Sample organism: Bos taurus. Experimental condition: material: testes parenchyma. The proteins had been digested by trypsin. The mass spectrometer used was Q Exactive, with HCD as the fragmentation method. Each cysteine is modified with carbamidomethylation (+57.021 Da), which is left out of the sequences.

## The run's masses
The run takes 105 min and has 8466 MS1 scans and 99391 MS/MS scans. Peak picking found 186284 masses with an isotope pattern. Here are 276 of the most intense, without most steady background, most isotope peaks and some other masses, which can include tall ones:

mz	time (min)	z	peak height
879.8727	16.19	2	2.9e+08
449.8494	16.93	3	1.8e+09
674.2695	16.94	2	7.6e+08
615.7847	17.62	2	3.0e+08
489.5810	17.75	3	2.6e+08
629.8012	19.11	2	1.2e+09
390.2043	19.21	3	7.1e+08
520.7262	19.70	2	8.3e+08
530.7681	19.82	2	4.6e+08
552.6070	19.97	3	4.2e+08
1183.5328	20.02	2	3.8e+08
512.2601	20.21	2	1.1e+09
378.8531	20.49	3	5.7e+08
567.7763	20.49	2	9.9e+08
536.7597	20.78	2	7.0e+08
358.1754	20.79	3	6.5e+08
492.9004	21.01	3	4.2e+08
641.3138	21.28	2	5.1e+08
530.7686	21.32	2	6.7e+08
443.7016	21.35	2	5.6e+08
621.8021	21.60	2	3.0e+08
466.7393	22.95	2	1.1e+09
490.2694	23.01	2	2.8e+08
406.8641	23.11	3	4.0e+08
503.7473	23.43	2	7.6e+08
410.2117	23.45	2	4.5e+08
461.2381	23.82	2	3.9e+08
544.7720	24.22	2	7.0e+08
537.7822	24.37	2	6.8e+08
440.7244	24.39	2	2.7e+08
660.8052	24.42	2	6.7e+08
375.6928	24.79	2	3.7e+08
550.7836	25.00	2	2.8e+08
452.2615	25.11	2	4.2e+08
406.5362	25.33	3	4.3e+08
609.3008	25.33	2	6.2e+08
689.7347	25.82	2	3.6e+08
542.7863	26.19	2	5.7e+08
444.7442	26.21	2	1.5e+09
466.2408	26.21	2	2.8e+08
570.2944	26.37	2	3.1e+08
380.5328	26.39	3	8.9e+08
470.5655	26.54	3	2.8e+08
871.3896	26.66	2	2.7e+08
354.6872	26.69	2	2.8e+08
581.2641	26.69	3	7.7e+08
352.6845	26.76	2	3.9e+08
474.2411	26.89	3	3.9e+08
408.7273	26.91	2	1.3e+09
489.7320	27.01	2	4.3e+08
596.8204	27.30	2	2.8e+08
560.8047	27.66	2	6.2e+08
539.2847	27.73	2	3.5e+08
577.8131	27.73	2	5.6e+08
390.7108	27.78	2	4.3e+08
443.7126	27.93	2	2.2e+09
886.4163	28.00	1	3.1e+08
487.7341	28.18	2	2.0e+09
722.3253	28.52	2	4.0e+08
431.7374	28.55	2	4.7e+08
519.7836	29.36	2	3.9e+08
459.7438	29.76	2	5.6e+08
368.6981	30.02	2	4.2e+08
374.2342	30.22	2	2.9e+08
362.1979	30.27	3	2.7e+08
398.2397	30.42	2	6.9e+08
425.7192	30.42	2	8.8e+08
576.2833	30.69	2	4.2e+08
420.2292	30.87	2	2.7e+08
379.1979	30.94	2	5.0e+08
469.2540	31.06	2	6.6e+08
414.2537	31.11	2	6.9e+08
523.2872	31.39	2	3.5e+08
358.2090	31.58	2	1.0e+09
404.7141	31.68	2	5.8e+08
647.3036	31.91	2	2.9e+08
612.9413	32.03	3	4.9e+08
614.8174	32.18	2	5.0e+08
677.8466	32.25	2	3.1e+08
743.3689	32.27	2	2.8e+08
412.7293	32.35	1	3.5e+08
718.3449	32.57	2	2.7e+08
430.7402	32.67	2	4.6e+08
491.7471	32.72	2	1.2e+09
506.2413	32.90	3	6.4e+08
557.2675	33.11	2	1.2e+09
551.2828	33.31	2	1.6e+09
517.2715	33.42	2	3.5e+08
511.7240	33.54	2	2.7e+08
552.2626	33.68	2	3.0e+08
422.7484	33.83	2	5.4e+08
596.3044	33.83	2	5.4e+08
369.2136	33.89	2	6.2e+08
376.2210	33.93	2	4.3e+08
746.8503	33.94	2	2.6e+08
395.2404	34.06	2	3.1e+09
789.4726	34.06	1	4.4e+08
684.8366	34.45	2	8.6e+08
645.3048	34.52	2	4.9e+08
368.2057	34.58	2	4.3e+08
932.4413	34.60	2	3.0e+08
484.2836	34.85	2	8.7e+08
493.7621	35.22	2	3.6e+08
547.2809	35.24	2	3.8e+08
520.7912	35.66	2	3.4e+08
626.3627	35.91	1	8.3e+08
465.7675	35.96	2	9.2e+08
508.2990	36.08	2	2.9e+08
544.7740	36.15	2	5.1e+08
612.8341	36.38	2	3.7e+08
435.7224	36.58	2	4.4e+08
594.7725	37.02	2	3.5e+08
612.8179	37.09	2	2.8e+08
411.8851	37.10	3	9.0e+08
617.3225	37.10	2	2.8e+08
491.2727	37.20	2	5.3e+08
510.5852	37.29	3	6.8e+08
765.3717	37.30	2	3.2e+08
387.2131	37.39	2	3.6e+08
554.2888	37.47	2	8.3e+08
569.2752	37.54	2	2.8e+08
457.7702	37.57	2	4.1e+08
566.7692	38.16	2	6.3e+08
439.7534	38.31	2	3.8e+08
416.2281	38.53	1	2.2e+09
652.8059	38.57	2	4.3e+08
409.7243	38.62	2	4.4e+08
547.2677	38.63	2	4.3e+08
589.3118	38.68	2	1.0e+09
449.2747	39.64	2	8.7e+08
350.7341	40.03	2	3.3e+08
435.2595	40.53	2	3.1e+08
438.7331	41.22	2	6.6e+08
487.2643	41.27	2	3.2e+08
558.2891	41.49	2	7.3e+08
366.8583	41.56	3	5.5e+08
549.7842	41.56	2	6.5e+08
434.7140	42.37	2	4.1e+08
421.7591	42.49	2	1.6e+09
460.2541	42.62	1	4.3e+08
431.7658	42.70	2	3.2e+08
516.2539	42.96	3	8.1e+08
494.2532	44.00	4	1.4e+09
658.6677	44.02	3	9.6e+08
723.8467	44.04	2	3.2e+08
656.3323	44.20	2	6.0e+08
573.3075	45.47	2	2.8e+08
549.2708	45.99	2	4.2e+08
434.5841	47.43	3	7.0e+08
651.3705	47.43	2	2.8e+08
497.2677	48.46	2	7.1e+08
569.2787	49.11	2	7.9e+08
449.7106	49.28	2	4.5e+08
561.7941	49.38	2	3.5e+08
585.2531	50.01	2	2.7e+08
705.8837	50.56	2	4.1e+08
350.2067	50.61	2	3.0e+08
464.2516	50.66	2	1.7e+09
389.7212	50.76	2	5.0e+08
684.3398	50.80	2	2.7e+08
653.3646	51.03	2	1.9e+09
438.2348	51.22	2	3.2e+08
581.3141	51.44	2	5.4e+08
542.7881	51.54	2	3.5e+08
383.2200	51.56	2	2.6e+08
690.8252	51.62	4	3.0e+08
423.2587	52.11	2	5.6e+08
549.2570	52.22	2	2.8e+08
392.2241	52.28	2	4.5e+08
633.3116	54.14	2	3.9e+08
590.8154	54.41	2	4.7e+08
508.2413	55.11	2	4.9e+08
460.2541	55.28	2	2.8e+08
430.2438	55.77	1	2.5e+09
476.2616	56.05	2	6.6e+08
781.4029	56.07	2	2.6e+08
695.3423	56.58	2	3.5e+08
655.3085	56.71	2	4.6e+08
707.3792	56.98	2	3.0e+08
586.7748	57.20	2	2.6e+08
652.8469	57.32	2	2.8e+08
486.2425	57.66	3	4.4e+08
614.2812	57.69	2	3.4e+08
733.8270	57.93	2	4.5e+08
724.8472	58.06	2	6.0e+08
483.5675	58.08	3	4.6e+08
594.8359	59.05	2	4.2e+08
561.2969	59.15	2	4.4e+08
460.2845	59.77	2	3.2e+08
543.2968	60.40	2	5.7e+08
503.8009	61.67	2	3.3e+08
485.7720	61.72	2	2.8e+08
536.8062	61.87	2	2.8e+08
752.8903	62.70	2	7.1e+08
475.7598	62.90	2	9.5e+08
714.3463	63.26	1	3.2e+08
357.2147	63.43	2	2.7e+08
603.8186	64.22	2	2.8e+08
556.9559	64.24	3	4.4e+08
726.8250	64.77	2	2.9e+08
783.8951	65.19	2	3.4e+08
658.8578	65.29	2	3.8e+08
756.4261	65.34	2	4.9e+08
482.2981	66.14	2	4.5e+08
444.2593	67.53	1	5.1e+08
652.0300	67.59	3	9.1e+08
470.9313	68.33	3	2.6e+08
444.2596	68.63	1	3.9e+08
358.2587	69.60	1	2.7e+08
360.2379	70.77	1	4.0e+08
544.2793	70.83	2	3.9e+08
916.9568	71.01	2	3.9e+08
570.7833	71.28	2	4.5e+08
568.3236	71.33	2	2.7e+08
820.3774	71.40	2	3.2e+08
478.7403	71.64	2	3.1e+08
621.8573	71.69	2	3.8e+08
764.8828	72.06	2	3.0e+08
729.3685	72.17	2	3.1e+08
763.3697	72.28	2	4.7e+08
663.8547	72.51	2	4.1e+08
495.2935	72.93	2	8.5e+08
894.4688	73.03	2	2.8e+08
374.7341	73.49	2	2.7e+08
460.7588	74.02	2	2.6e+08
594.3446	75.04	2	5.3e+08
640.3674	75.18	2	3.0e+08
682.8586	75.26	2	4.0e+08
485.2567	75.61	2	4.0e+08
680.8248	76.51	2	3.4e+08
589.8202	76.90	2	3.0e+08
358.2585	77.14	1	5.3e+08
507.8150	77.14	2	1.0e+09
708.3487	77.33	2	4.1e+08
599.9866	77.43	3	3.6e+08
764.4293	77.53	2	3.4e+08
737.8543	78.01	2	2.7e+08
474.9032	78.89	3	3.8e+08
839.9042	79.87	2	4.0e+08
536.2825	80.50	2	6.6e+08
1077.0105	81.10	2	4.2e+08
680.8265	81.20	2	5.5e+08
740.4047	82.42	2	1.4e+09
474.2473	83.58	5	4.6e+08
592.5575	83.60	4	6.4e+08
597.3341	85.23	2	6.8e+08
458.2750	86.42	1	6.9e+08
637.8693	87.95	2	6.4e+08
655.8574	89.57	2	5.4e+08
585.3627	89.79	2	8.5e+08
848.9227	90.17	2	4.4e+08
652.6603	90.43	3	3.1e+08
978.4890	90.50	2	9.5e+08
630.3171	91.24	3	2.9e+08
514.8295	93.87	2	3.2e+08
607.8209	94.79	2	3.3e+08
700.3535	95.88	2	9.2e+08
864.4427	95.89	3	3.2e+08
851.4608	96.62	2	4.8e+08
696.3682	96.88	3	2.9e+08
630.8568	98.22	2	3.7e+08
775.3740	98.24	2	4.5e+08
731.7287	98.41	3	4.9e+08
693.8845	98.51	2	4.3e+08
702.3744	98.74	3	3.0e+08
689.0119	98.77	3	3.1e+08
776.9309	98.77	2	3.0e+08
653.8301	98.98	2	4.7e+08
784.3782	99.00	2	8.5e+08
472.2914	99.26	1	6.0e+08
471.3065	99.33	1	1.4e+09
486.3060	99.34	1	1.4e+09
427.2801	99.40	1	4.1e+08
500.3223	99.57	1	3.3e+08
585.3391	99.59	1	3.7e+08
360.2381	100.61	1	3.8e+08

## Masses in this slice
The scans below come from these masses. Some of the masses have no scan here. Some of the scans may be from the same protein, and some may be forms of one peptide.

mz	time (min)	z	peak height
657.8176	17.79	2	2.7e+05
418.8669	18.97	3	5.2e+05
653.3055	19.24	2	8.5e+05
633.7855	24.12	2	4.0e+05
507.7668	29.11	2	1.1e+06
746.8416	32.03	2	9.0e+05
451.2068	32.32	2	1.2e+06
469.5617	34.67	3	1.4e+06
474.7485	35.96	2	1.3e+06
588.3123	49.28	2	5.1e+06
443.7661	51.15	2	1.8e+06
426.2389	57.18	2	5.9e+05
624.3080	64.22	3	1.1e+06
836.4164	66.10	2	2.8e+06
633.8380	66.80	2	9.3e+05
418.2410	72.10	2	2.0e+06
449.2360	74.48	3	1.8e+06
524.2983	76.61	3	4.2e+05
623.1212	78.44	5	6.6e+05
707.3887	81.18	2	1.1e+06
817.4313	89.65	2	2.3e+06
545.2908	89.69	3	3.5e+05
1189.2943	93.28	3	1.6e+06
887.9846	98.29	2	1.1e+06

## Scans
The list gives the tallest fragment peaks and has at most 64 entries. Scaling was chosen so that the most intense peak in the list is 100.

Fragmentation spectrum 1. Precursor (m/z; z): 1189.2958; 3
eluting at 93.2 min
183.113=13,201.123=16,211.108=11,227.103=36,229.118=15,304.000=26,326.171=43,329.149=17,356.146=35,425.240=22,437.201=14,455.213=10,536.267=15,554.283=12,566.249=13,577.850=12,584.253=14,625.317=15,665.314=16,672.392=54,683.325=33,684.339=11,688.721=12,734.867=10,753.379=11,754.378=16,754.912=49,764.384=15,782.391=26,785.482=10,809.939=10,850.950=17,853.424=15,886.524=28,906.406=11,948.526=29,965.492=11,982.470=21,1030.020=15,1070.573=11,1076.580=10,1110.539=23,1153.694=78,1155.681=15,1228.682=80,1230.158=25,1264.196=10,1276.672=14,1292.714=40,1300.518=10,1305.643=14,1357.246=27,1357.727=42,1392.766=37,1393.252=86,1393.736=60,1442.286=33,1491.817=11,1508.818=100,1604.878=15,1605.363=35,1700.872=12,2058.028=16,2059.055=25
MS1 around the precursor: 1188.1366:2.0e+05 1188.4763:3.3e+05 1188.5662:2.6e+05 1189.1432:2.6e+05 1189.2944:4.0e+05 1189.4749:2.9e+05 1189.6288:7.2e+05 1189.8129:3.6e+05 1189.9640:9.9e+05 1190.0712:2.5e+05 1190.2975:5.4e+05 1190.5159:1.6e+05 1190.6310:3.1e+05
Labelled peaks: [(672.392, "y6"), (785.482, "y7 +L"), (886.524, "y8 +T"), (1153.694, "y11 +PAV"), (1508.818, "y14 +PEE"), (754.912, "y14(2+)"), (1228.682, "y23(2+)"), (1264.196, "y24(2+) +A"), (1292.714, "y25(2+) +G"), (1357.246, "y26(2+) +E"), (1392.766, "y27(2+) +A"), (1442.286, "y28(2+) +V"), (1491.817, "y29(2+) +V"), (1604.878, "y31(2+) +PE"), (229.118, "b2 +EV"), (455.213, "b4 +EP"), (584.253, "b5 +E"), (683.325, "b6 +V"), (782.391, "b7 +V"), (853.424, "b8 +A"), (982.470, "b9 +E"), (1110.539, "b11 +GA"), (965.492, "b19(2+)"), (2058.028, "b20 +Q"), (1393.736, "y13-H2O"), (809.939, "y15-H2O(2+)"), (211.108, "b2-H2O"), (437.201, "b4-H2O"), (566.249, "b5-H2O"), (665.314, "b6-H2O"), (764.384, "b7-H2O"), (201.123, "a2"), (227.103, "int. EP"), (326.171, "int. VEP"), (356.146, "int. EPE"), (425.240, "int. PEVV"), (625.317, "int. PEVVAE")]
Peptide: EVEPEVVAEGAPGRPVAELQPEEPAVTLPSEVLK (prob. 0.90)
Source protein: Mitochondrial proton/calcium exchanger protein (LETM1, Q0VCA3)

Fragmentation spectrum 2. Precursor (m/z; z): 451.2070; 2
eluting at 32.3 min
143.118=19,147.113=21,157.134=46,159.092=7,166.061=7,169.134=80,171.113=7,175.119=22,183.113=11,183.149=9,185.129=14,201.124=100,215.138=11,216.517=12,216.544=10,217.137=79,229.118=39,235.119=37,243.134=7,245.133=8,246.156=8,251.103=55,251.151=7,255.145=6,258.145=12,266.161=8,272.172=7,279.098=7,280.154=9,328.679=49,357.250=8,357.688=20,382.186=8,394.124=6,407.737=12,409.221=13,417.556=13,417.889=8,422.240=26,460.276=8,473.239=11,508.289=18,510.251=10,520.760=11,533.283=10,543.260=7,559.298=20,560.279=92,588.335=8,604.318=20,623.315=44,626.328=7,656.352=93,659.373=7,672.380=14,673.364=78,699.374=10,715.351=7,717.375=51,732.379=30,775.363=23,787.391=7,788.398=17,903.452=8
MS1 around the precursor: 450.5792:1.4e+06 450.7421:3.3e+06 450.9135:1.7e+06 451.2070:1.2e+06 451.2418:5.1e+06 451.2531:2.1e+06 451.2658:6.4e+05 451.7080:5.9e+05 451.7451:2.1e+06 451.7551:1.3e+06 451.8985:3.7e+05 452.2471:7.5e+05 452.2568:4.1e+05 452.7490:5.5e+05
Labelled peaks: [(175.119, "y1 +R"), (246.156, "y2 +A"), (409.221, "y3 +Y"), (508.289, "y4 +V"), (623.315, "y5 +D"), (279.098, "b2 +DY"), (394.124, "b3 +D"), (251.103, "a2")]
Peptide: DYDVYAR (prob. 0.90)
Source protein: choline-phosphate cytidylyltransferase (PCYT1A, Q2KIR5)

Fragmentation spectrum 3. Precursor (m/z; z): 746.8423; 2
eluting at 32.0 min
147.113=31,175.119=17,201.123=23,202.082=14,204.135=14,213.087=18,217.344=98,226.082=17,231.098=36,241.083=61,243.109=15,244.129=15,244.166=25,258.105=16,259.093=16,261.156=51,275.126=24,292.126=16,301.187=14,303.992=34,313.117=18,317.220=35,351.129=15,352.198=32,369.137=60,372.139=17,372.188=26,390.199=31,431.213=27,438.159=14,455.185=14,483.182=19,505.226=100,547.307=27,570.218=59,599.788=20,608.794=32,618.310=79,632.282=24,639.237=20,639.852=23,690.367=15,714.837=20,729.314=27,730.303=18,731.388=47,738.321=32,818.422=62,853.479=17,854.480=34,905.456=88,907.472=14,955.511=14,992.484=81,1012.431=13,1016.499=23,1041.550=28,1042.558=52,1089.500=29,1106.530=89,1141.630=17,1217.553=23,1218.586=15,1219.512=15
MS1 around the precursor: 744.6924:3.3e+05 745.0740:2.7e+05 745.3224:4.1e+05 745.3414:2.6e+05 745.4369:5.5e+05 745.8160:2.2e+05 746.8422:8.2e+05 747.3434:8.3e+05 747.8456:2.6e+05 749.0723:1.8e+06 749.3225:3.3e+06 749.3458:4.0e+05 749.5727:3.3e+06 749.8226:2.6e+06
Labelled peaks: [(147.113, "y1 +K"), (261.156, "y2 +N"), (390.199, "y3 +E"), (505.226, "y4 +D"), (618.310, "y5 +L"), (731.388, "y6 +L"), (818.422, "y7 +S"), (905.456, "y8 +S"), (992.484, "y9 +S"), (1106.530, "y10 +N"), (259.093, "b2 +EE"), (244.129, "y2-NH3"), (372.188, "y3-H2O"), (1089.500, "y10-NH3"), (1217.553, "y11-NH3"), (608.794, "y11-H2O(2+)"), (241.083, "b2-H2O"), (369.137, "b3-H2O"), (483.182, "b4-H2O"), (570.218, "b5-H2O"), (231.098, "a2"), (738.321, "precursor-NH3(2+)"), (201.123, "int. SL"), (202.082, "int. NS"), (243.109, "int. QN")]
Peptide: EEQNSSSLLDENK (prob. 0.99)
Source protein: AT-rich interactive domain-containing protein 4B (ARID4B, A0A3Q1MC43)

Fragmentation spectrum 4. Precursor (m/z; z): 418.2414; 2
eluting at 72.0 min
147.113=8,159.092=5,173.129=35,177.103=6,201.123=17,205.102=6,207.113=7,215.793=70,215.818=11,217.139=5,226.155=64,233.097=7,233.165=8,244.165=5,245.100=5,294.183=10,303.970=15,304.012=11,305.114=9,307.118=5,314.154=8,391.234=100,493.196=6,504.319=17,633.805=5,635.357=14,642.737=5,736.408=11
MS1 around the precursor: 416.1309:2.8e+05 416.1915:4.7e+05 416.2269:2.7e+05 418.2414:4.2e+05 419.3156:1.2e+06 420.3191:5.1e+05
Labelled peaks: [(294.183, "y2 +KF"), (391.234, "y3 +P"), (504.319, "y4 +I"), (635.357, "y5 +M"), (736.408, "y6 +T"), (201.123, "b2 +VT"), (314.154, "b3-H2O"), (173.129, "a2"), (205.102, "int. TM-CO"), (226.155, "int. PK"), (233.097, "int. TM")]
Peptide: VTMIPKF (prob. 0.99)
Source protein: Armadillo repeat containing 10 (ARMC10, A0ABI0NM64)

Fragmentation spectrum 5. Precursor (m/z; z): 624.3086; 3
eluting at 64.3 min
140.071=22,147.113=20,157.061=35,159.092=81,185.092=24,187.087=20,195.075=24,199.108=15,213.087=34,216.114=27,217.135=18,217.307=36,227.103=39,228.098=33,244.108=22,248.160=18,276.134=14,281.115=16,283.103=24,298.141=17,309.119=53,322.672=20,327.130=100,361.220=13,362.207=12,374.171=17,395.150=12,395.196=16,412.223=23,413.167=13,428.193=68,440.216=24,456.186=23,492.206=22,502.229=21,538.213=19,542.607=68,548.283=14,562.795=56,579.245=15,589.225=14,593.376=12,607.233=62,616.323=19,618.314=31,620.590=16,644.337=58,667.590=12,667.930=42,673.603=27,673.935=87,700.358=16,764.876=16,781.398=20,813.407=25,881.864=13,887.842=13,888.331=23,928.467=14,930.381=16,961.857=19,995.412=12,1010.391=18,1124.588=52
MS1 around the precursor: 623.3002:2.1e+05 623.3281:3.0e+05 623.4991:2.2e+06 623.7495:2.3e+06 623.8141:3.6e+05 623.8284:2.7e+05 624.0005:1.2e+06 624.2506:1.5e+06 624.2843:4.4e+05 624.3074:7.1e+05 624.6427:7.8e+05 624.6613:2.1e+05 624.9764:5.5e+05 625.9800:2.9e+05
Labelled peaks: [(361.220, "y3 +SVR"), (644.337, "y6 +PAD"), (322.672, "y6(2+)"), (781.398, "y7 +H"), (928.467, "y8 +F"), (1124.588, "y10 +PV"), (562.795, "y10(2+)"), (700.358, "y12(2+) +FQ"), (764.876, "y13(2+) +E"), (813.407, "y14(2+) +P"), (542.607, "y14(3+)"), (157.061, "b2-H2O"), (228.098, "b3-H2O"), (618.314, "precursor-H2O(3+)"), (298.141, "int. APE"), (374.171, "int. PEF"), (502.229, "int. PEFQ")]
Peptide: SSAPEFQPVFHPADSVR (prob. 0.99)
Source protein: CREB regulated transcription coactivator 3 (CRTC3, F1N1Z3)

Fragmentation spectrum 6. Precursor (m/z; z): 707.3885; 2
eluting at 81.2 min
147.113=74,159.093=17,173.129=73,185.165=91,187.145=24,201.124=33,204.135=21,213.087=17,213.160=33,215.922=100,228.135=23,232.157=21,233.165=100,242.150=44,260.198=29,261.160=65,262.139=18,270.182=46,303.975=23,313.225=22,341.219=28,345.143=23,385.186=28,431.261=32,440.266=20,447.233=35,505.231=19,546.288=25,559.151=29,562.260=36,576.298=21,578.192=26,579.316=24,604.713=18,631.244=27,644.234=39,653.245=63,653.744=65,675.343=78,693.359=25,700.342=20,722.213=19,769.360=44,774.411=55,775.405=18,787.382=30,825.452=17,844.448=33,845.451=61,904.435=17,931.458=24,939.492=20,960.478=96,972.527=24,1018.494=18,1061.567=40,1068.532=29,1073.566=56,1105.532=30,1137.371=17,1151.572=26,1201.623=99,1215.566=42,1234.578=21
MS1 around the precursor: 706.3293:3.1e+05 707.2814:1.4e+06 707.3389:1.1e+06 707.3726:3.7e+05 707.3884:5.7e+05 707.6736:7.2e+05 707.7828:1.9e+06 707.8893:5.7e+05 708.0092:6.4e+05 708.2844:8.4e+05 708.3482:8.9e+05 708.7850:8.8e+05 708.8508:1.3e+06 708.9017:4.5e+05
Labelled peaks: [(447.233, "y4"), (562.260, "y5 +D"), (675.343, "y6 +L"), (774.411, "y7 +V"), (845.451, "y8 +A"), (960.478, "y9 +D"), (1073.566, "y10 +L"), (1201.623, "y12 +GA"), (213.160, "b2 +LV"), (270.182, "b3 +G"), (341.219, "b4 +A"), (185.165, "a2"), (313.225, "a4"), (228.135, "int. VGA"), (242.150, "int. GAL")]
Peptide: LVGALDAVLDSNAR (prob. 0.99)
Source protein: TBC1 domain family member 8 (TBC1D8, F1N7K9)
Probably co-isolated: HTFSGVASVESSSGEAFHVGK (3+, m/z 707.34): y1 147.113, y2 204.135, y4 440.266, b7 700.342, y10 1018.494, y11 1105.532, y12 1234.578

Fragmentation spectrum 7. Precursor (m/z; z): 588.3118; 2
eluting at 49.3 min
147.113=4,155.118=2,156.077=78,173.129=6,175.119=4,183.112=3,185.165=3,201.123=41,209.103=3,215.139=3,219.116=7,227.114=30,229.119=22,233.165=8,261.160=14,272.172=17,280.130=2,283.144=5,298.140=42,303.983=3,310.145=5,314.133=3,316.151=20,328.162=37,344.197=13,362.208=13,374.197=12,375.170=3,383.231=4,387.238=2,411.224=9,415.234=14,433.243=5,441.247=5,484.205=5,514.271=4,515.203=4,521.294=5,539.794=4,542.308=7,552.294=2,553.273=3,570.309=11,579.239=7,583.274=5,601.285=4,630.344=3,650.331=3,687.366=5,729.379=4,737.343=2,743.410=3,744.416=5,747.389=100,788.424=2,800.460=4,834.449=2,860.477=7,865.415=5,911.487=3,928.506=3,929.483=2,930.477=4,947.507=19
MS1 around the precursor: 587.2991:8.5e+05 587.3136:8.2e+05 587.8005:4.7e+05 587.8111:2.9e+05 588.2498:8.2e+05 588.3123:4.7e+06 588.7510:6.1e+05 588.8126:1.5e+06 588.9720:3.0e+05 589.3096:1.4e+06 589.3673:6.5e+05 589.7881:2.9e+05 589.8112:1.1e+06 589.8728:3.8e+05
Labelled peaks: [(147.113, "y1 +K"), (521.294, "y5"), (650.331, "y6 +E"), (747.389, "y7 +P"), (374.197, "y7(2+)"), (860.477, "y8 +I"), (947.507, "y9 +S"), (229.119, "b2 +DL"), (316.151, "b3 +S"), (729.379, "y7-H2O"), (930.477, "y9-NH3"), (298.140, "b3-H2O"), (411.224, "b4-H2O"), (201.123, "a2"), (314.133, "int. PES"), (601.285, "int. PESSTV")]
Peptide: DLSIPESSTVK (prob. 0.99)
Source protein: Cytokine-like nuclear factor N-PAC (GLYR1, A4FUF0)

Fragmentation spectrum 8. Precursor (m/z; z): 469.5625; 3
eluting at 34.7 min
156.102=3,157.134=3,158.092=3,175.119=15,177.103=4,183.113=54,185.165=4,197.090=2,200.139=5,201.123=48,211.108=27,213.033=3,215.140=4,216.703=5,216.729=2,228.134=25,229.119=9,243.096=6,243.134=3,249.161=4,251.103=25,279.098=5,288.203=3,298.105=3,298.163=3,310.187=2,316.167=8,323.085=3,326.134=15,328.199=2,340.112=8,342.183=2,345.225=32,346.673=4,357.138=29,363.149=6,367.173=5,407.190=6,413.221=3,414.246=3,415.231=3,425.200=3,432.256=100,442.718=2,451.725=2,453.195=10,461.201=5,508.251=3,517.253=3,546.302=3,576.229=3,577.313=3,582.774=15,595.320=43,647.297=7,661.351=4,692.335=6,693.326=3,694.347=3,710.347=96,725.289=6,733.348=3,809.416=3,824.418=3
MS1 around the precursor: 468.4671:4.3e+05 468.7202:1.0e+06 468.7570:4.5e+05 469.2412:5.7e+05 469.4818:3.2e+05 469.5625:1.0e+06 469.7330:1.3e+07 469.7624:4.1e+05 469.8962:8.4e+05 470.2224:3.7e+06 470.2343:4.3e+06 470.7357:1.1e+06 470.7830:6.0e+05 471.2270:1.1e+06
Labelled peaks: [(175.119, "y1 +R"), (316.167, "y5(2+)"), (517.253, "y9(2+)"), (582.774, "y10(2+) +M"), (647.297, "y11(2+) +E"), (243.134, "b2 +IE"), (158.092, "y1-NH3"), (508.251, "y9-H2O(2+)"), (215.140, "a2")]
Peptide: IEMSSLDGENRR (prob. 0.90)
Source protein: Nidogen-2 (NID2, A7E306)

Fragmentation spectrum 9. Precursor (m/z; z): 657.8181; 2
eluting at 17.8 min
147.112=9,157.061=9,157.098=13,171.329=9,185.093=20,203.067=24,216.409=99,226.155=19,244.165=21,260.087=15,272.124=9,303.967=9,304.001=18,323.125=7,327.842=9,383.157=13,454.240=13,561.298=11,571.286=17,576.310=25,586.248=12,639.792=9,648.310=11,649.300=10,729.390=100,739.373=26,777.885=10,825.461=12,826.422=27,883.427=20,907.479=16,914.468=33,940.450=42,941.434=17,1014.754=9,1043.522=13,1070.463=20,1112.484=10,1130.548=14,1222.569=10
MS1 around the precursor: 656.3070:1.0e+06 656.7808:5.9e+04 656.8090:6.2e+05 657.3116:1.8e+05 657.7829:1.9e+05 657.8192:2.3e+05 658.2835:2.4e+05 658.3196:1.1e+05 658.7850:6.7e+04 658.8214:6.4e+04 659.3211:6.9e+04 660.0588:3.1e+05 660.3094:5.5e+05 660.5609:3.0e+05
Labelled peaks: [(561.298, "y5"), (729.390, "y7 +PA"), (914.468, "y9 +GQ"), (1043.522, "y10 +E"), (1130.548, "y11 +S"), (185.093, "b2 +SP"), (272.124, "b3 +S"), (586.248, "b6 +EGQ"), (383.157, "b4-H2O"), (157.098, "a2"), (649.300, "precursor-NH3(2+)")]
Peptide: SPSEGQPATTSPR (prob. 0.90)
Source protein: Adenomatous polyposis coli protein (APC, A0A3Q1LMC7)
Probably co-isolated: SDGDGGSYTQTAR (2+, m/z 657.78): b2 203.067, b3 260.087, y5 576.310, y6 739.373, y8 883.427, y9 940.450

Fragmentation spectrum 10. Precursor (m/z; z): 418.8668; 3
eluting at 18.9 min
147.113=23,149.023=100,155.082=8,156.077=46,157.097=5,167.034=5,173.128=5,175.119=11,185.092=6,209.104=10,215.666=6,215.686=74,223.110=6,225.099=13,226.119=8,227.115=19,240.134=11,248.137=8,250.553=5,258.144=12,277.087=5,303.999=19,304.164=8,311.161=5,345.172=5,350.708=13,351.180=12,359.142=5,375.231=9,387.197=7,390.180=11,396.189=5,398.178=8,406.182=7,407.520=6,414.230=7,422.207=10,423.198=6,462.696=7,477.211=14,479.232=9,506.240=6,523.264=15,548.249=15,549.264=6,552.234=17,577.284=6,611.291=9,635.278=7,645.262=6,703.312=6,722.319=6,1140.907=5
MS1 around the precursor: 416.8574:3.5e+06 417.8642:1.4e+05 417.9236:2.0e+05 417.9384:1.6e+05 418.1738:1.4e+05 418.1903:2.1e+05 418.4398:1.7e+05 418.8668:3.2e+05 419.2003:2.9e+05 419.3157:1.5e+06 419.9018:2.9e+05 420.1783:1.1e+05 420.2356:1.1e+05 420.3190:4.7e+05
Labelled peaks: [(156.077, "y1 +H"), (227.115, "y2 +A"), (390.180, "y3 +Y"), (477.211, "y4 +S"), (548.249, "y5 +A"), (635.278, "y6 +S"), (351.180, "b3 +VNH"), (422.207, "b4 +A"), (523.264, "b5 +T"), (209.104, "y2-H2O"), (506.240, "b5-NH3"), (345.172, "b7-H2O(2+)")]
Peptide: VNHATPSASYAH (prob. 0.99)
Source protein: Alkaline phosphatase, tissue-nonspecific isozyme (ALPL, P09487)

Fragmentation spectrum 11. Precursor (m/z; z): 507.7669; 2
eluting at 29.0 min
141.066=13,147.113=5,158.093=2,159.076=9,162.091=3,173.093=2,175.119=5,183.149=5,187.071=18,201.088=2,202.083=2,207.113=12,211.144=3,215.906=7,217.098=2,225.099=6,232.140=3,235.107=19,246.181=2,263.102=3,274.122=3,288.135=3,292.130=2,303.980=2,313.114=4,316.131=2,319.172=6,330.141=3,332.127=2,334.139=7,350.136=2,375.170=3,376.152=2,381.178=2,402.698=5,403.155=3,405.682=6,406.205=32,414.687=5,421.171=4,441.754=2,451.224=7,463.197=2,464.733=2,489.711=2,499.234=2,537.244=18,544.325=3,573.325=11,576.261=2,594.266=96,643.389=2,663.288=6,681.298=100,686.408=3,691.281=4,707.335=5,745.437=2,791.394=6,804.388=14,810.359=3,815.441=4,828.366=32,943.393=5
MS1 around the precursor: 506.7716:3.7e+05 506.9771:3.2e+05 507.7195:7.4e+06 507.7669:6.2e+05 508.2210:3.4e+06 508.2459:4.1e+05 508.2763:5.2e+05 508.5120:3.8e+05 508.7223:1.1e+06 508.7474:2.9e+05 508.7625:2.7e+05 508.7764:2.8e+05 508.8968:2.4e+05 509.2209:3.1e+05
Labelled peaks: none made
Peptide: unassigned
Several fragments fit a peptide of similar m/z: ADFSGMSSGR (2+, m/z 507.72): y1 175.119, b2 187.071, y2 232.140, y3 319.172, b3 334.139, y4 406.205, b4 421.171, y5 537.244, y6 594.266, y7 681.298, y8 828.366, y9 943.393

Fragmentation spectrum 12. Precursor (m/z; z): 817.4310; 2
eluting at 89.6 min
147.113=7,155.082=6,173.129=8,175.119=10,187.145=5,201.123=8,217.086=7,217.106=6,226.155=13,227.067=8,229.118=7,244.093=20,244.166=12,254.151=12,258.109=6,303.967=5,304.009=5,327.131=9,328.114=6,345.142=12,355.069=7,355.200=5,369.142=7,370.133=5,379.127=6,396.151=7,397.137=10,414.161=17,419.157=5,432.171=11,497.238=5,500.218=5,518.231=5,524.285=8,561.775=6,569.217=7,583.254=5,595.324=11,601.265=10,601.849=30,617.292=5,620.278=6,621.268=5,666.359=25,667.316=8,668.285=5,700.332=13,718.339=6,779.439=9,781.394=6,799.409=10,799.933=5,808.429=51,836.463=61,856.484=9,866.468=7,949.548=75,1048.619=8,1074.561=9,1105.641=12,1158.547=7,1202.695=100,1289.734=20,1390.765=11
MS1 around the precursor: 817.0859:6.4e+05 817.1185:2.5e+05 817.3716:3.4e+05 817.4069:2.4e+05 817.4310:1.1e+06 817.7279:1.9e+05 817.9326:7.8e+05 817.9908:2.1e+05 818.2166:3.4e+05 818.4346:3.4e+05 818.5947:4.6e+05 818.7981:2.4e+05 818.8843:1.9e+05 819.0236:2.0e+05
Labelled peaks: [(175.119, "y1 +R"), (524.285, "y4 +SYV"), (595.324, "y5 +A"), (666.359, "y6 +A"), (779.439, "y7 +L"), (836.463, "y8 +G"), (949.548, "y9 +L"), (1048.619, "y10 +V"), (1105.641, "y11 +G"), (1202.695, "y12 +P"), (601.849, "y12(2+)"), (1289.734, "y13 +S"), (1390.765, "y14 +T"), (244.093, "b2 +QD"), (345.142, "b3 +T"), (432.171, "b4 +S"), (227.067, "b2-NH3"), (327.131, "b3-H2O"), (328.114, "b3-NH3"), (414.161, "b4-H2O"), (569.217, "b6-NH3"), (668.285, "b7-NH3"), (808.429, "precursor-H2O(2+)"), (155.082, "int. PG"), (254.151, "int. PGV")]
Peptide: QDTSPGVLGLAASYVR (prob. 0.99)
Source protein: Nidogen-2 (NID2, A7E306)

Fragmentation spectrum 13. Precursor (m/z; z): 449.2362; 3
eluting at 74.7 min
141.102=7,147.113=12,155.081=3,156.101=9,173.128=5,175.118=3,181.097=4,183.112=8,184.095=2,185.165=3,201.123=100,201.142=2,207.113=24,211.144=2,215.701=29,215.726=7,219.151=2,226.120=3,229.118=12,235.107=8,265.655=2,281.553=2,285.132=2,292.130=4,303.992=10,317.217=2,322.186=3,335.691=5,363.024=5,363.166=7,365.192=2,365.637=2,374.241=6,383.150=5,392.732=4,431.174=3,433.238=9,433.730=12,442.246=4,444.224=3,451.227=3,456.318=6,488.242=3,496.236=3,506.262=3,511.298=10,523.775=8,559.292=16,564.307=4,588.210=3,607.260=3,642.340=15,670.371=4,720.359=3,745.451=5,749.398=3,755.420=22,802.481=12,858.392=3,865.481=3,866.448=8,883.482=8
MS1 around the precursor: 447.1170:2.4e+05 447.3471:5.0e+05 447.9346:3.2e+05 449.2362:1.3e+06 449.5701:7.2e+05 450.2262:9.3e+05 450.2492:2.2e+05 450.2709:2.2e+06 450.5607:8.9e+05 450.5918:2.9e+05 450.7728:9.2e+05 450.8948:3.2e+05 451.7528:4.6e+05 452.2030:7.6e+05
Labelled peaks: [(147.113, "y1 +K"), (374.241, "y3 +NI"), (511.298, "y4 +H"), (642.340, "y5 +M"), (755.420, "y6 +L"), (883.482, "y7 +Q"), (442.246, "y7(2+)"), (523.775, "y8(2+) +Y"), (559.292, "y9(2+) +A"), (229.118, "b2 +DI"), (866.448, "y7-NH3"), (433.730, "y7-NH3(2+)"), (201.123, "a2"), (207.113, "int. AY-CO"), (235.107, "int. AY"), (292.130, "int. YQ"), (363.166, "int. AYQ"), (365.192, "int. HNI"), (383.150, "int. MHN"), (496.236, "int. LMHN")]
Peptide: DIAYQLMHNIK (prob. 0.99)
Source protein: Alkaline phosphatase, tissue-nonspecific isozyme (ALPL, P09487)

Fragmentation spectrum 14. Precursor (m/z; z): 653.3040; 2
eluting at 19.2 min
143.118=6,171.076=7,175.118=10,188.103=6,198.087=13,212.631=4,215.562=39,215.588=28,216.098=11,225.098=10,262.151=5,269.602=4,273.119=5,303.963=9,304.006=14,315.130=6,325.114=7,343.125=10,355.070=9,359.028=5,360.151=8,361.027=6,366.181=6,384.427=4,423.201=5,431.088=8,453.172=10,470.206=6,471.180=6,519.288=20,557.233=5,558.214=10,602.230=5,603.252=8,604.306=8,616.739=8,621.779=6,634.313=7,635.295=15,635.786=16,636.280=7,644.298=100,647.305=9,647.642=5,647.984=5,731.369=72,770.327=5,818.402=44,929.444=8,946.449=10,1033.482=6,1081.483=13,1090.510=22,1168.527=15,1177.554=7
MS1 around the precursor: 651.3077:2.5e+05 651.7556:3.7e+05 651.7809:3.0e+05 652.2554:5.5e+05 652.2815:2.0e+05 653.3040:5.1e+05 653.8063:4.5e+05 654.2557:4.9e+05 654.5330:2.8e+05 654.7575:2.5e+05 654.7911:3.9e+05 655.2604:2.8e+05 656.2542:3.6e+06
Labelled peaks: [(175.118, "y1 +R"), (262.151, "y2 +S"), (519.288, "y5 +SGL"), (634.313, "y6 +D"), (731.369, "y7 +P"), (366.181, "y7(2+)"), (818.402, "y8 +S"), (946.449, "y9 +Q"), (1033.482, "y10 +S"), (1090.510, "y11 +G"), (1177.554, "y12 +S"), (216.098, "b2 +QS"), (273.119, "b3 +G"), (360.151, "b4 +S"), (929.444, "y9-NH3"), (198.087, "b2-H2O"), (343.125, "b4-NH3"), (470.206, "b5-H2O"), (471.180, "b5-NH3"), (557.233, "b6-H2O"), (558.214, "b6-NH3"), (188.103, "a2"), (644.298, "precursor-H2O(2+)")]
Peptide: QSGSQSPDSGLSR (prob. 0.99)
Source protein: TBC1 domain family member 8 (TBC1D8, F1N7K9)

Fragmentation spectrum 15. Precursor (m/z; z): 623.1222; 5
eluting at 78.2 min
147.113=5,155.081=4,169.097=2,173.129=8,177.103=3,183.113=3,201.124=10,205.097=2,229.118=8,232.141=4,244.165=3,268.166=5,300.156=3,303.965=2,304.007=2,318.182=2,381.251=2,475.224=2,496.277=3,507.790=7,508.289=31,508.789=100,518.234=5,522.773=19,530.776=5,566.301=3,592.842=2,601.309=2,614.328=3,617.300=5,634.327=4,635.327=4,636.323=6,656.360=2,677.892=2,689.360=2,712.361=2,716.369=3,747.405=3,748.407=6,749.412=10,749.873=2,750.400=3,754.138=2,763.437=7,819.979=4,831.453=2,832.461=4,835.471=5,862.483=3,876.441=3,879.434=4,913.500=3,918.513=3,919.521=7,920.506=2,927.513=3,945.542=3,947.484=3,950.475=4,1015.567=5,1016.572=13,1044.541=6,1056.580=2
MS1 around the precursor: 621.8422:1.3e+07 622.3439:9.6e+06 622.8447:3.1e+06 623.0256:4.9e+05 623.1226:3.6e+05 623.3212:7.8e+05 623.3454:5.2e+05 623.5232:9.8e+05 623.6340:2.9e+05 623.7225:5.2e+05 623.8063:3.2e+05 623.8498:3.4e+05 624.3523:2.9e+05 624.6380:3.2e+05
Labelled peaks: [(232.141, "y2 +GR"), (518.234, "y5 +GND"), (617.300, "y6 +V"), (716.369, "y7 +V"), (879.434, "y8 +Y"), (950.475, "y9 +A"), (763.437, "b8"), (169.097, "b2-H2O"), (947.484, "b18-H2O(2+)")]
Peptide: VSGHLLVGHTPVHFTDVDLHAYVVGNDGR (prob. 0.90)
Source protein: Nidogen-2 (NID2, A7E306)

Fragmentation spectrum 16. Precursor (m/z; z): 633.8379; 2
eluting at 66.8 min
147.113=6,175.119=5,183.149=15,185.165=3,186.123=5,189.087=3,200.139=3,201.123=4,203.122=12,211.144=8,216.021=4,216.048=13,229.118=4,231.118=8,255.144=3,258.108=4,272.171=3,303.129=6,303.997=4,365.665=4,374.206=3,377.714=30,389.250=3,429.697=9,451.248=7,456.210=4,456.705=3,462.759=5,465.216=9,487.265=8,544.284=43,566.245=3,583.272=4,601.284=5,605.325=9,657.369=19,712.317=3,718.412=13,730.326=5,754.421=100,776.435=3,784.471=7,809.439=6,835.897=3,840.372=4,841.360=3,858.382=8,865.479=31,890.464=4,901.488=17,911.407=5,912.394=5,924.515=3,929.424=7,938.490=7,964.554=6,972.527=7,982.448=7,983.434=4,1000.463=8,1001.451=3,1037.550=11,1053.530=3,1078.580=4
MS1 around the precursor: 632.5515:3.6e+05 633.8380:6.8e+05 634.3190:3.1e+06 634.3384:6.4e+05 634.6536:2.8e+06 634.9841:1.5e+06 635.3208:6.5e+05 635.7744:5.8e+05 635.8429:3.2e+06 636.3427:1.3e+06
Labelled peaks: [(175.119, "y1 +R"), (389.250, "y3 +TI"), (605.325, "y5 +TD"), (718.412, "y6 +L"), (865.479, "y7 +F"), (964.554, "y8 +V"), (1078.580, "y9 +N"), (189.087, "b2 +TS"), (303.129, "b3 +N")]
Peptide: TSNVFLTDTIR (prob. 0.90)
Source protein: TBC1 domain family member 8 (TBC1D8, F1N7K9)

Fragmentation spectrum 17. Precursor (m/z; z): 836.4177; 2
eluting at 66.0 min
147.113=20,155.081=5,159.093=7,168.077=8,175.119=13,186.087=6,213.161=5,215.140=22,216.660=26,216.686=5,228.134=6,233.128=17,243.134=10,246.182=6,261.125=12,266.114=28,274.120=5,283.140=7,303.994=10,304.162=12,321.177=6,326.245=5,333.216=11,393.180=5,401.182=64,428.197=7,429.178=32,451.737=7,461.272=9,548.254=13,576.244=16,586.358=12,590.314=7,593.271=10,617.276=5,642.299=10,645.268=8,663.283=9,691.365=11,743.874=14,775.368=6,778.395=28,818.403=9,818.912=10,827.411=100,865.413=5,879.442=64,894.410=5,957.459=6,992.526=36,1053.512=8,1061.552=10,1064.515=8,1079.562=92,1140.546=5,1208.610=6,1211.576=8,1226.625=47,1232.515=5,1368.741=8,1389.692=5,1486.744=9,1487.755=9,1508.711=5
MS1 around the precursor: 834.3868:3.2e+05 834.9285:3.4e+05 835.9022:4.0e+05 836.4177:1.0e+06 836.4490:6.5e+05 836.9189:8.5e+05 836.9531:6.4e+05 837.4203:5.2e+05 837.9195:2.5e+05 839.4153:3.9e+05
Labelled peaks: [(147.113, "y1 +K"), (246.182, "y2 +V"), (333.216, "y3 +S"), (461.272, "y4 +Q"), (590.314, "y5 +E"), (691.365, "y6 +T"), (778.395, "y7 +S"), (879.442, "y8 +T"), (992.526, "y9 +L"), (1079.562, "y10 +S"), (1226.625, "y11 +F"), (1389.692, "y12 +Y"), (1486.744, "y13 +P"), (743.874, "y13(2+)"), (186.087, "b2 +QG"), (283.140, "b3 +P"), (593.271, "b5 +YF"), (1061.552, "y10-H2O"), (1208.610, "y11-H2O"), (168.077, "b2-H2O"), (266.114, "b3-NH3"), (428.197, "b4-H2O"), (429.178, "b4-NH3"), (576.244, "b5-NH3"), (663.283, "b6-NH3"), (1064.515, "b10-H2O"), (827.411, "precursor-H2O(2+)"), (155.081, "int. GP"), (215.140, "int. LT"), (233.128, "int. PY-CO"), (261.125, "int. PY"), (1487.755, "y13 M+1")]
Peptide: QGPYFSLTSTEQSVK (prob. 0.99)
Source protein: Nidogen-2 (NID2, A7E306)

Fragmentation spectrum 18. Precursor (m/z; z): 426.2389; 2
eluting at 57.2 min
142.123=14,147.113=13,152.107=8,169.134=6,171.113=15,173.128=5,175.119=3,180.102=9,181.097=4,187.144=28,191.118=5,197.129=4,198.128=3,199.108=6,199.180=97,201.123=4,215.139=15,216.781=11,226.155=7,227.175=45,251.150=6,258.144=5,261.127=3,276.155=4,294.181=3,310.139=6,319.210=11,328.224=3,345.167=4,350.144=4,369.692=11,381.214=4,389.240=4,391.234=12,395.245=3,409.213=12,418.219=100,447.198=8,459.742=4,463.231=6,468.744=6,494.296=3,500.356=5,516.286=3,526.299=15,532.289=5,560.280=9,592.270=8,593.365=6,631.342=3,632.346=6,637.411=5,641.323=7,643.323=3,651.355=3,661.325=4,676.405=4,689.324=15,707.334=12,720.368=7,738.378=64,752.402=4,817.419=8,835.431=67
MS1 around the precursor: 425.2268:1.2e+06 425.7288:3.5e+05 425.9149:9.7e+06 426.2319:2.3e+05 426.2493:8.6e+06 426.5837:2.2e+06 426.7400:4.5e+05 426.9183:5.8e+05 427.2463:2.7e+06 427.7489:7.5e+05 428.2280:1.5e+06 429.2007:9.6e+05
Compared with scan 4, this peptide measures about 16.00 Da heavier. Shared peaks include scan 4's b2, y2 and y3. Moved by the same mass: that scan's y5 to 651.355, y6 to 752.402.
Labelled peaks: [(294.181, "y2 +KF"), (391.234, "y3 +P"), (651.355, "y5 +M[Oxidation]I"), (752.402, "y6 +T"), (201.123, "b2 +VT"), (494.296, "b5-CH4SO"), (173.128, "a2")]
Peptide: VTM[Oxidation]IPKF (prob. 0.90)
Source protein: Armadillo repeat containing 10 (ARMC10, A0ABI0NM64)
Probably co-isolated: ILLTPPDHLEK (3+, m/z 425.92): y1 147.113, b2 227.175, y2 276.155, y3 389.240, y4 526.299, y5 641.323, y6 738.378, y7 835.431

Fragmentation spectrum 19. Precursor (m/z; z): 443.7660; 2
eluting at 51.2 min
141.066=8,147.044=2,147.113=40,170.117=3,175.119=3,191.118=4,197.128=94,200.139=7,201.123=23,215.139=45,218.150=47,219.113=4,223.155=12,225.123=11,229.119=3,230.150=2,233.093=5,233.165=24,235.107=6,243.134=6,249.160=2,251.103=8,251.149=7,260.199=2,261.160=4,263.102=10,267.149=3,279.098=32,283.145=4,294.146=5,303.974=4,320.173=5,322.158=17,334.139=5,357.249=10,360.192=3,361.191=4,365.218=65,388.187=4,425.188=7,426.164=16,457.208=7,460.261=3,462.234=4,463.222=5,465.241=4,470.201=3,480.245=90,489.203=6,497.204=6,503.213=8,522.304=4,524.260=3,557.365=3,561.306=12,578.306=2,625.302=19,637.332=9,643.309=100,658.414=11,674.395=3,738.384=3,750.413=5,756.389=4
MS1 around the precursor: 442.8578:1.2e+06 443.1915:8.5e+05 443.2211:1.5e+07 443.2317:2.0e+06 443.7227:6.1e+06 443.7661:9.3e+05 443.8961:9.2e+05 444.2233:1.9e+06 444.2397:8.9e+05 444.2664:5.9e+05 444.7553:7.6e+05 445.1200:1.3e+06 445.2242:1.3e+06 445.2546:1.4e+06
Labelled peaks: [(147.113, "y1 +K"), (260.199, "y2 +L"), (357.249, "y3 +P"), (557.365, "y5 +TV"), (658.414, "y6 +T"), (229.119, "b2 +DL"), (201.123, "a2")]
Peptide: DLTTVPLK (prob. 0.90)
Source protein: Lariat debranching enzyme (DBR1, A5PJS3)

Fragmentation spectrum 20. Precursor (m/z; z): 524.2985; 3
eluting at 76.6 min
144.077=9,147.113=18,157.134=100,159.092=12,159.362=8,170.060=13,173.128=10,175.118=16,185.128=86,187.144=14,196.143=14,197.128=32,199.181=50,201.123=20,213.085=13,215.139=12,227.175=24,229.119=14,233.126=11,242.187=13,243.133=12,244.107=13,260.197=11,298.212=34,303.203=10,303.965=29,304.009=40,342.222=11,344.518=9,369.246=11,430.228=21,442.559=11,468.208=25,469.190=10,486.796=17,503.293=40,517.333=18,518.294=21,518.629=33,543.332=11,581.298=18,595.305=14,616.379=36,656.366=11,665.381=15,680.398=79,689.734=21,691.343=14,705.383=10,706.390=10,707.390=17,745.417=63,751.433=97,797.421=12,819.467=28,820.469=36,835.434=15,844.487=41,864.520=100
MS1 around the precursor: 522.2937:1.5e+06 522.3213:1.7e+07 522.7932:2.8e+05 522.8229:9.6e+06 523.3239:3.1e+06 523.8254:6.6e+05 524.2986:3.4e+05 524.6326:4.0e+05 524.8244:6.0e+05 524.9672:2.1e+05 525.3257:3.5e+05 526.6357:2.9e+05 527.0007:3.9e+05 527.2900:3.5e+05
Labelled peaks: [(175.118, "y1 +R"), (503.293, "y4 +SQL"), (616.379, "y5 +L"), (745.417, "y6 +E"), (844.487, "y7 +V"), (486.796, "y8(2+) +K"), (543.332, "y9(2+) +L"), (665.381, "y11(2+) +ED"), (656.366, "y11-H2O(2+)"), (468.208, "b4-H2O"), (469.190, "b4-NH3"), (581.298, "b5-H2O"), (518.294, "precursor-H2O(3+)"), (518.629, "precursor-NH3(3+)")]
Peptide: QLEDLKVELSQLR (prob. 0.99)
Source protein: Large ribosomal subunit protein uL29 (RPL35, Q3MHM7)

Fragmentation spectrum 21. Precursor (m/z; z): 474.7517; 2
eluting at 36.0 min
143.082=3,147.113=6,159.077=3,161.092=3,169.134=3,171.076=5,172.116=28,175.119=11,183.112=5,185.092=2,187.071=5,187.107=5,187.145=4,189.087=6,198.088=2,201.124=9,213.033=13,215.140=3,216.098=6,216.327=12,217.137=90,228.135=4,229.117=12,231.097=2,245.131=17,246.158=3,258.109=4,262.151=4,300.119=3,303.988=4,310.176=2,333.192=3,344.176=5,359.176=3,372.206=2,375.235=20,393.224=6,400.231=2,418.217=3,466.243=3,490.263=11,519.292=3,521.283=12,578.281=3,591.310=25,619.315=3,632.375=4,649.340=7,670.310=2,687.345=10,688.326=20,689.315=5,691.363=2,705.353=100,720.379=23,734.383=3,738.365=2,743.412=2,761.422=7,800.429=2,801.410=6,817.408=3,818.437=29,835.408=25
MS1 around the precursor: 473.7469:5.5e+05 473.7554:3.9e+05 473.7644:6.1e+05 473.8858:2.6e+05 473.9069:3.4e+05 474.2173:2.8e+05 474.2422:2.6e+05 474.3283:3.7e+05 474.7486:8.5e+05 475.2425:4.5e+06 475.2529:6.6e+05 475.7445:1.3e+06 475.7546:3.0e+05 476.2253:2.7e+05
Labelled peaks: [(175.119, "y1 +R"), (246.158, "y2 +A"), (393.224, "y3 +F"), (521.283, "y4 +Q"), (649.340, "y5 +Q"), (720.379, "y6 +A"), (835.408, "y7 +D"), (229.117, "b2 +ID"), (201.124, "a2")]
Peptide: IDAQQFAR (prob. 0.90)
Source protein: TBC1 domain family member 8 (TBC1D8, F1N7K9)
Probably co-isolated: MLNTDLSR (2+, m/z 475.24): b2 245.131, y2 262.151, b3 359.176, y3 375.235, y4 490.263, y5 591.310, y6 705.353, y7 818.437

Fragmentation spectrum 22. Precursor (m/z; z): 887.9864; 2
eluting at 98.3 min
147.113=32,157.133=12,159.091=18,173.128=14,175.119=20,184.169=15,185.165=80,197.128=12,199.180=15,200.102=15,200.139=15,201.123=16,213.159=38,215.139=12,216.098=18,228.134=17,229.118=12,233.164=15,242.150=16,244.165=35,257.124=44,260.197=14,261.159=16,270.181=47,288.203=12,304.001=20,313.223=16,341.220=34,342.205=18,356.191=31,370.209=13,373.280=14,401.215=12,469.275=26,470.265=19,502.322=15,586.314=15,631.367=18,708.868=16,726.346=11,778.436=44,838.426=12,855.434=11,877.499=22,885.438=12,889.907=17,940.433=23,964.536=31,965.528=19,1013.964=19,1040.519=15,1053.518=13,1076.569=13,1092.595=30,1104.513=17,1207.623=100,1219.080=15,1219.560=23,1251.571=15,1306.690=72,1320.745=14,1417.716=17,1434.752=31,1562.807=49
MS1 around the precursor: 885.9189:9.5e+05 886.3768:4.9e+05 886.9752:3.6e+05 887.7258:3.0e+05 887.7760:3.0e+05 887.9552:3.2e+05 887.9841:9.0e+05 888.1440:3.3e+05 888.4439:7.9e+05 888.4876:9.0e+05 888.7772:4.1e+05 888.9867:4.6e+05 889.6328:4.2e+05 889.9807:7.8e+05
Labelled peaks: [(147.113, "y1 +K"), (260.197, "y2 +I"), (373.280, "y3 +L"), (502.322, "y4 +E"), (631.367, "y5 +E"), (778.436, "y6 +F"), (877.499, "y7 +V"), (964.536, "y8 +S"), (1092.595, "y9 +Q"), (1207.623, "y10 +D"), (1306.690, "y11 +V"), (1434.752, "y12 +Q"), (1562.807, "y14 +GA"), (213.159, "b2 +VI"), (270.181, "b3 +G"), (341.220, "b4 +A"), (469.275, "b5 +Q"), (1417.716, "y12-NH3"), (708.868, "y12-H2O(2+)"), (185.165, "a2"), (313.223, "a4"), (200.102, "int. AQ"), (200.139, "int. QV-CO"), (216.098, "int. QS"), (228.134, "int. QV"), (242.150, "int. IGA"), (257.124, "int. GAQ"), (356.191, "int. GAQV"), (370.209, "int. IGAQ")]
Peptide: VIGAQVDQSVFEELIK (prob. 0.99)
Source protein: TBC1 domain family member 8 (TBC1D8, F1N7K9)

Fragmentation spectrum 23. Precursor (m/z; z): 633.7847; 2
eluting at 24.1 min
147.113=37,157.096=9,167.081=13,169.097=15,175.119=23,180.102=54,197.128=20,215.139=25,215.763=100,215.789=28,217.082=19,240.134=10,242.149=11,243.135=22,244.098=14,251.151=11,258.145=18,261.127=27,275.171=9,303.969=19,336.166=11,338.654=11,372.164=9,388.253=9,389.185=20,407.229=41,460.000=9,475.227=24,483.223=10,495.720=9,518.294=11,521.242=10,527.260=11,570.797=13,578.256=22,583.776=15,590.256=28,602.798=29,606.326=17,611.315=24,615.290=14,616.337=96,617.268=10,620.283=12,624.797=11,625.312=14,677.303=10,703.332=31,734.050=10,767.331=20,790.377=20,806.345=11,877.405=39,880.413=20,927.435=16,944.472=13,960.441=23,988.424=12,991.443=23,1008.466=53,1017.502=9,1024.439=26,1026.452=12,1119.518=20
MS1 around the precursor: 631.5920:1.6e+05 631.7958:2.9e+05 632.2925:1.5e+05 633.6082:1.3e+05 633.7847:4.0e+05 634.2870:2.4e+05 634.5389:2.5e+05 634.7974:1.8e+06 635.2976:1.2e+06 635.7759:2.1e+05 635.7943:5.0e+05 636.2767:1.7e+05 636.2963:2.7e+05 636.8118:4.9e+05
Labelled peaks: [(175.119, "y1 +R"), (475.227, "y4 +GEN"), (590.256, "y5 +D"), (703.332, "y6 +L"), (790.377, "y7 +S"), (877.405, "y8 +S"), (1024.439, "y9 +M[Oxidation]"), (243.135, "b2 +IE"), (960.441, "y9-CH4SO"), (372.164, "b3-H2O"), (215.139, "a2")]
Peptide: IEM[Oxidation]SSLDGENR (prob. 0.99)
Source protein: Nidogen-2 (NID2, A7E306)

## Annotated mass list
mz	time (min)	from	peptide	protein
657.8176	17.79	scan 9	SPSEGQPATTSPR	APC
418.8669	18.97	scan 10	VNHATPSASYAH	ALPL
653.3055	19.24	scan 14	QSGSQSPDSGLSR	TBC1D8
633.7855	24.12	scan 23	IEM[Oxidation]SSLDGENR	NID2
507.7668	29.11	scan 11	no label	-
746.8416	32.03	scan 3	EEQNSSSLLDENK	ARID4B
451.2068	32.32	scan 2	DYDVYAR	PCYT1A
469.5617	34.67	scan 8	IEMSSLDGENRR	NID2
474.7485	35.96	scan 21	IDAQQFAR	TBC1D8
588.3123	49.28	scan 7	DLSIPESSTVK	GLYR1
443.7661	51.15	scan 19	DLTTVPLK	DBR1
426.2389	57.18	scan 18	VTM[Oxidation]IPKF	ARMC10
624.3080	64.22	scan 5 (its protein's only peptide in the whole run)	SSAPEFQPVFHPADSVR	CRTC3 (rests on one peptide)
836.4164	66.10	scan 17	QGPYFSLTSTEQSVK	NID2
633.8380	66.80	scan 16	TSNVFLTDTIR	TBC1D8
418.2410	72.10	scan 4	VTMIPKF	ARMC10
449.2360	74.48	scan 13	DIAYQLMHNIK	ALPL
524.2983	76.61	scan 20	QLEDLKVELSQLR	RPL35
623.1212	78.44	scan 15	VSGHLLVGHTPVHFTDVDLHAYVVGNDGR	NID2
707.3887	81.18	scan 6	LVGALDAVLDSNAR	TBC1D8
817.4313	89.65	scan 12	QDTSPGVLGLAASYVR	NID2
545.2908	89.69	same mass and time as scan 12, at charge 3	QDTSPGVLGLAASYVR	NID2
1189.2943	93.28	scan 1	EVEPEVVAEGAPGRPVAELQPEEPAVTLPSEVLK	LETM1
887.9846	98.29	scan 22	VIGAQVDQSVFEELIK	TBC1D8

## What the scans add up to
- Scans 6, 14, 16, 21 and 22: 5 peptides of TBC1 domain family member 8 (TBC1D8, F1N7K9). These scans cover residues 45-58, 226-236, 471-483, 641-656 and 868-875 of its 1157 residues.
- Scans 8, 12, 15, 17 and 23: 5 peptides of Nidogen-2 (NID2, A7E306). These scans cover residues 126-141, 239-253, 545-573 and 1186-1197 of its 1305 residues.
- Scans 10 and 13: 2 peptides of Alkaline phosphatase, tissue-nonspecific isozyme (ALPL, P09487). These scans cover residues 169-180 and 203-213 of its 524 residues.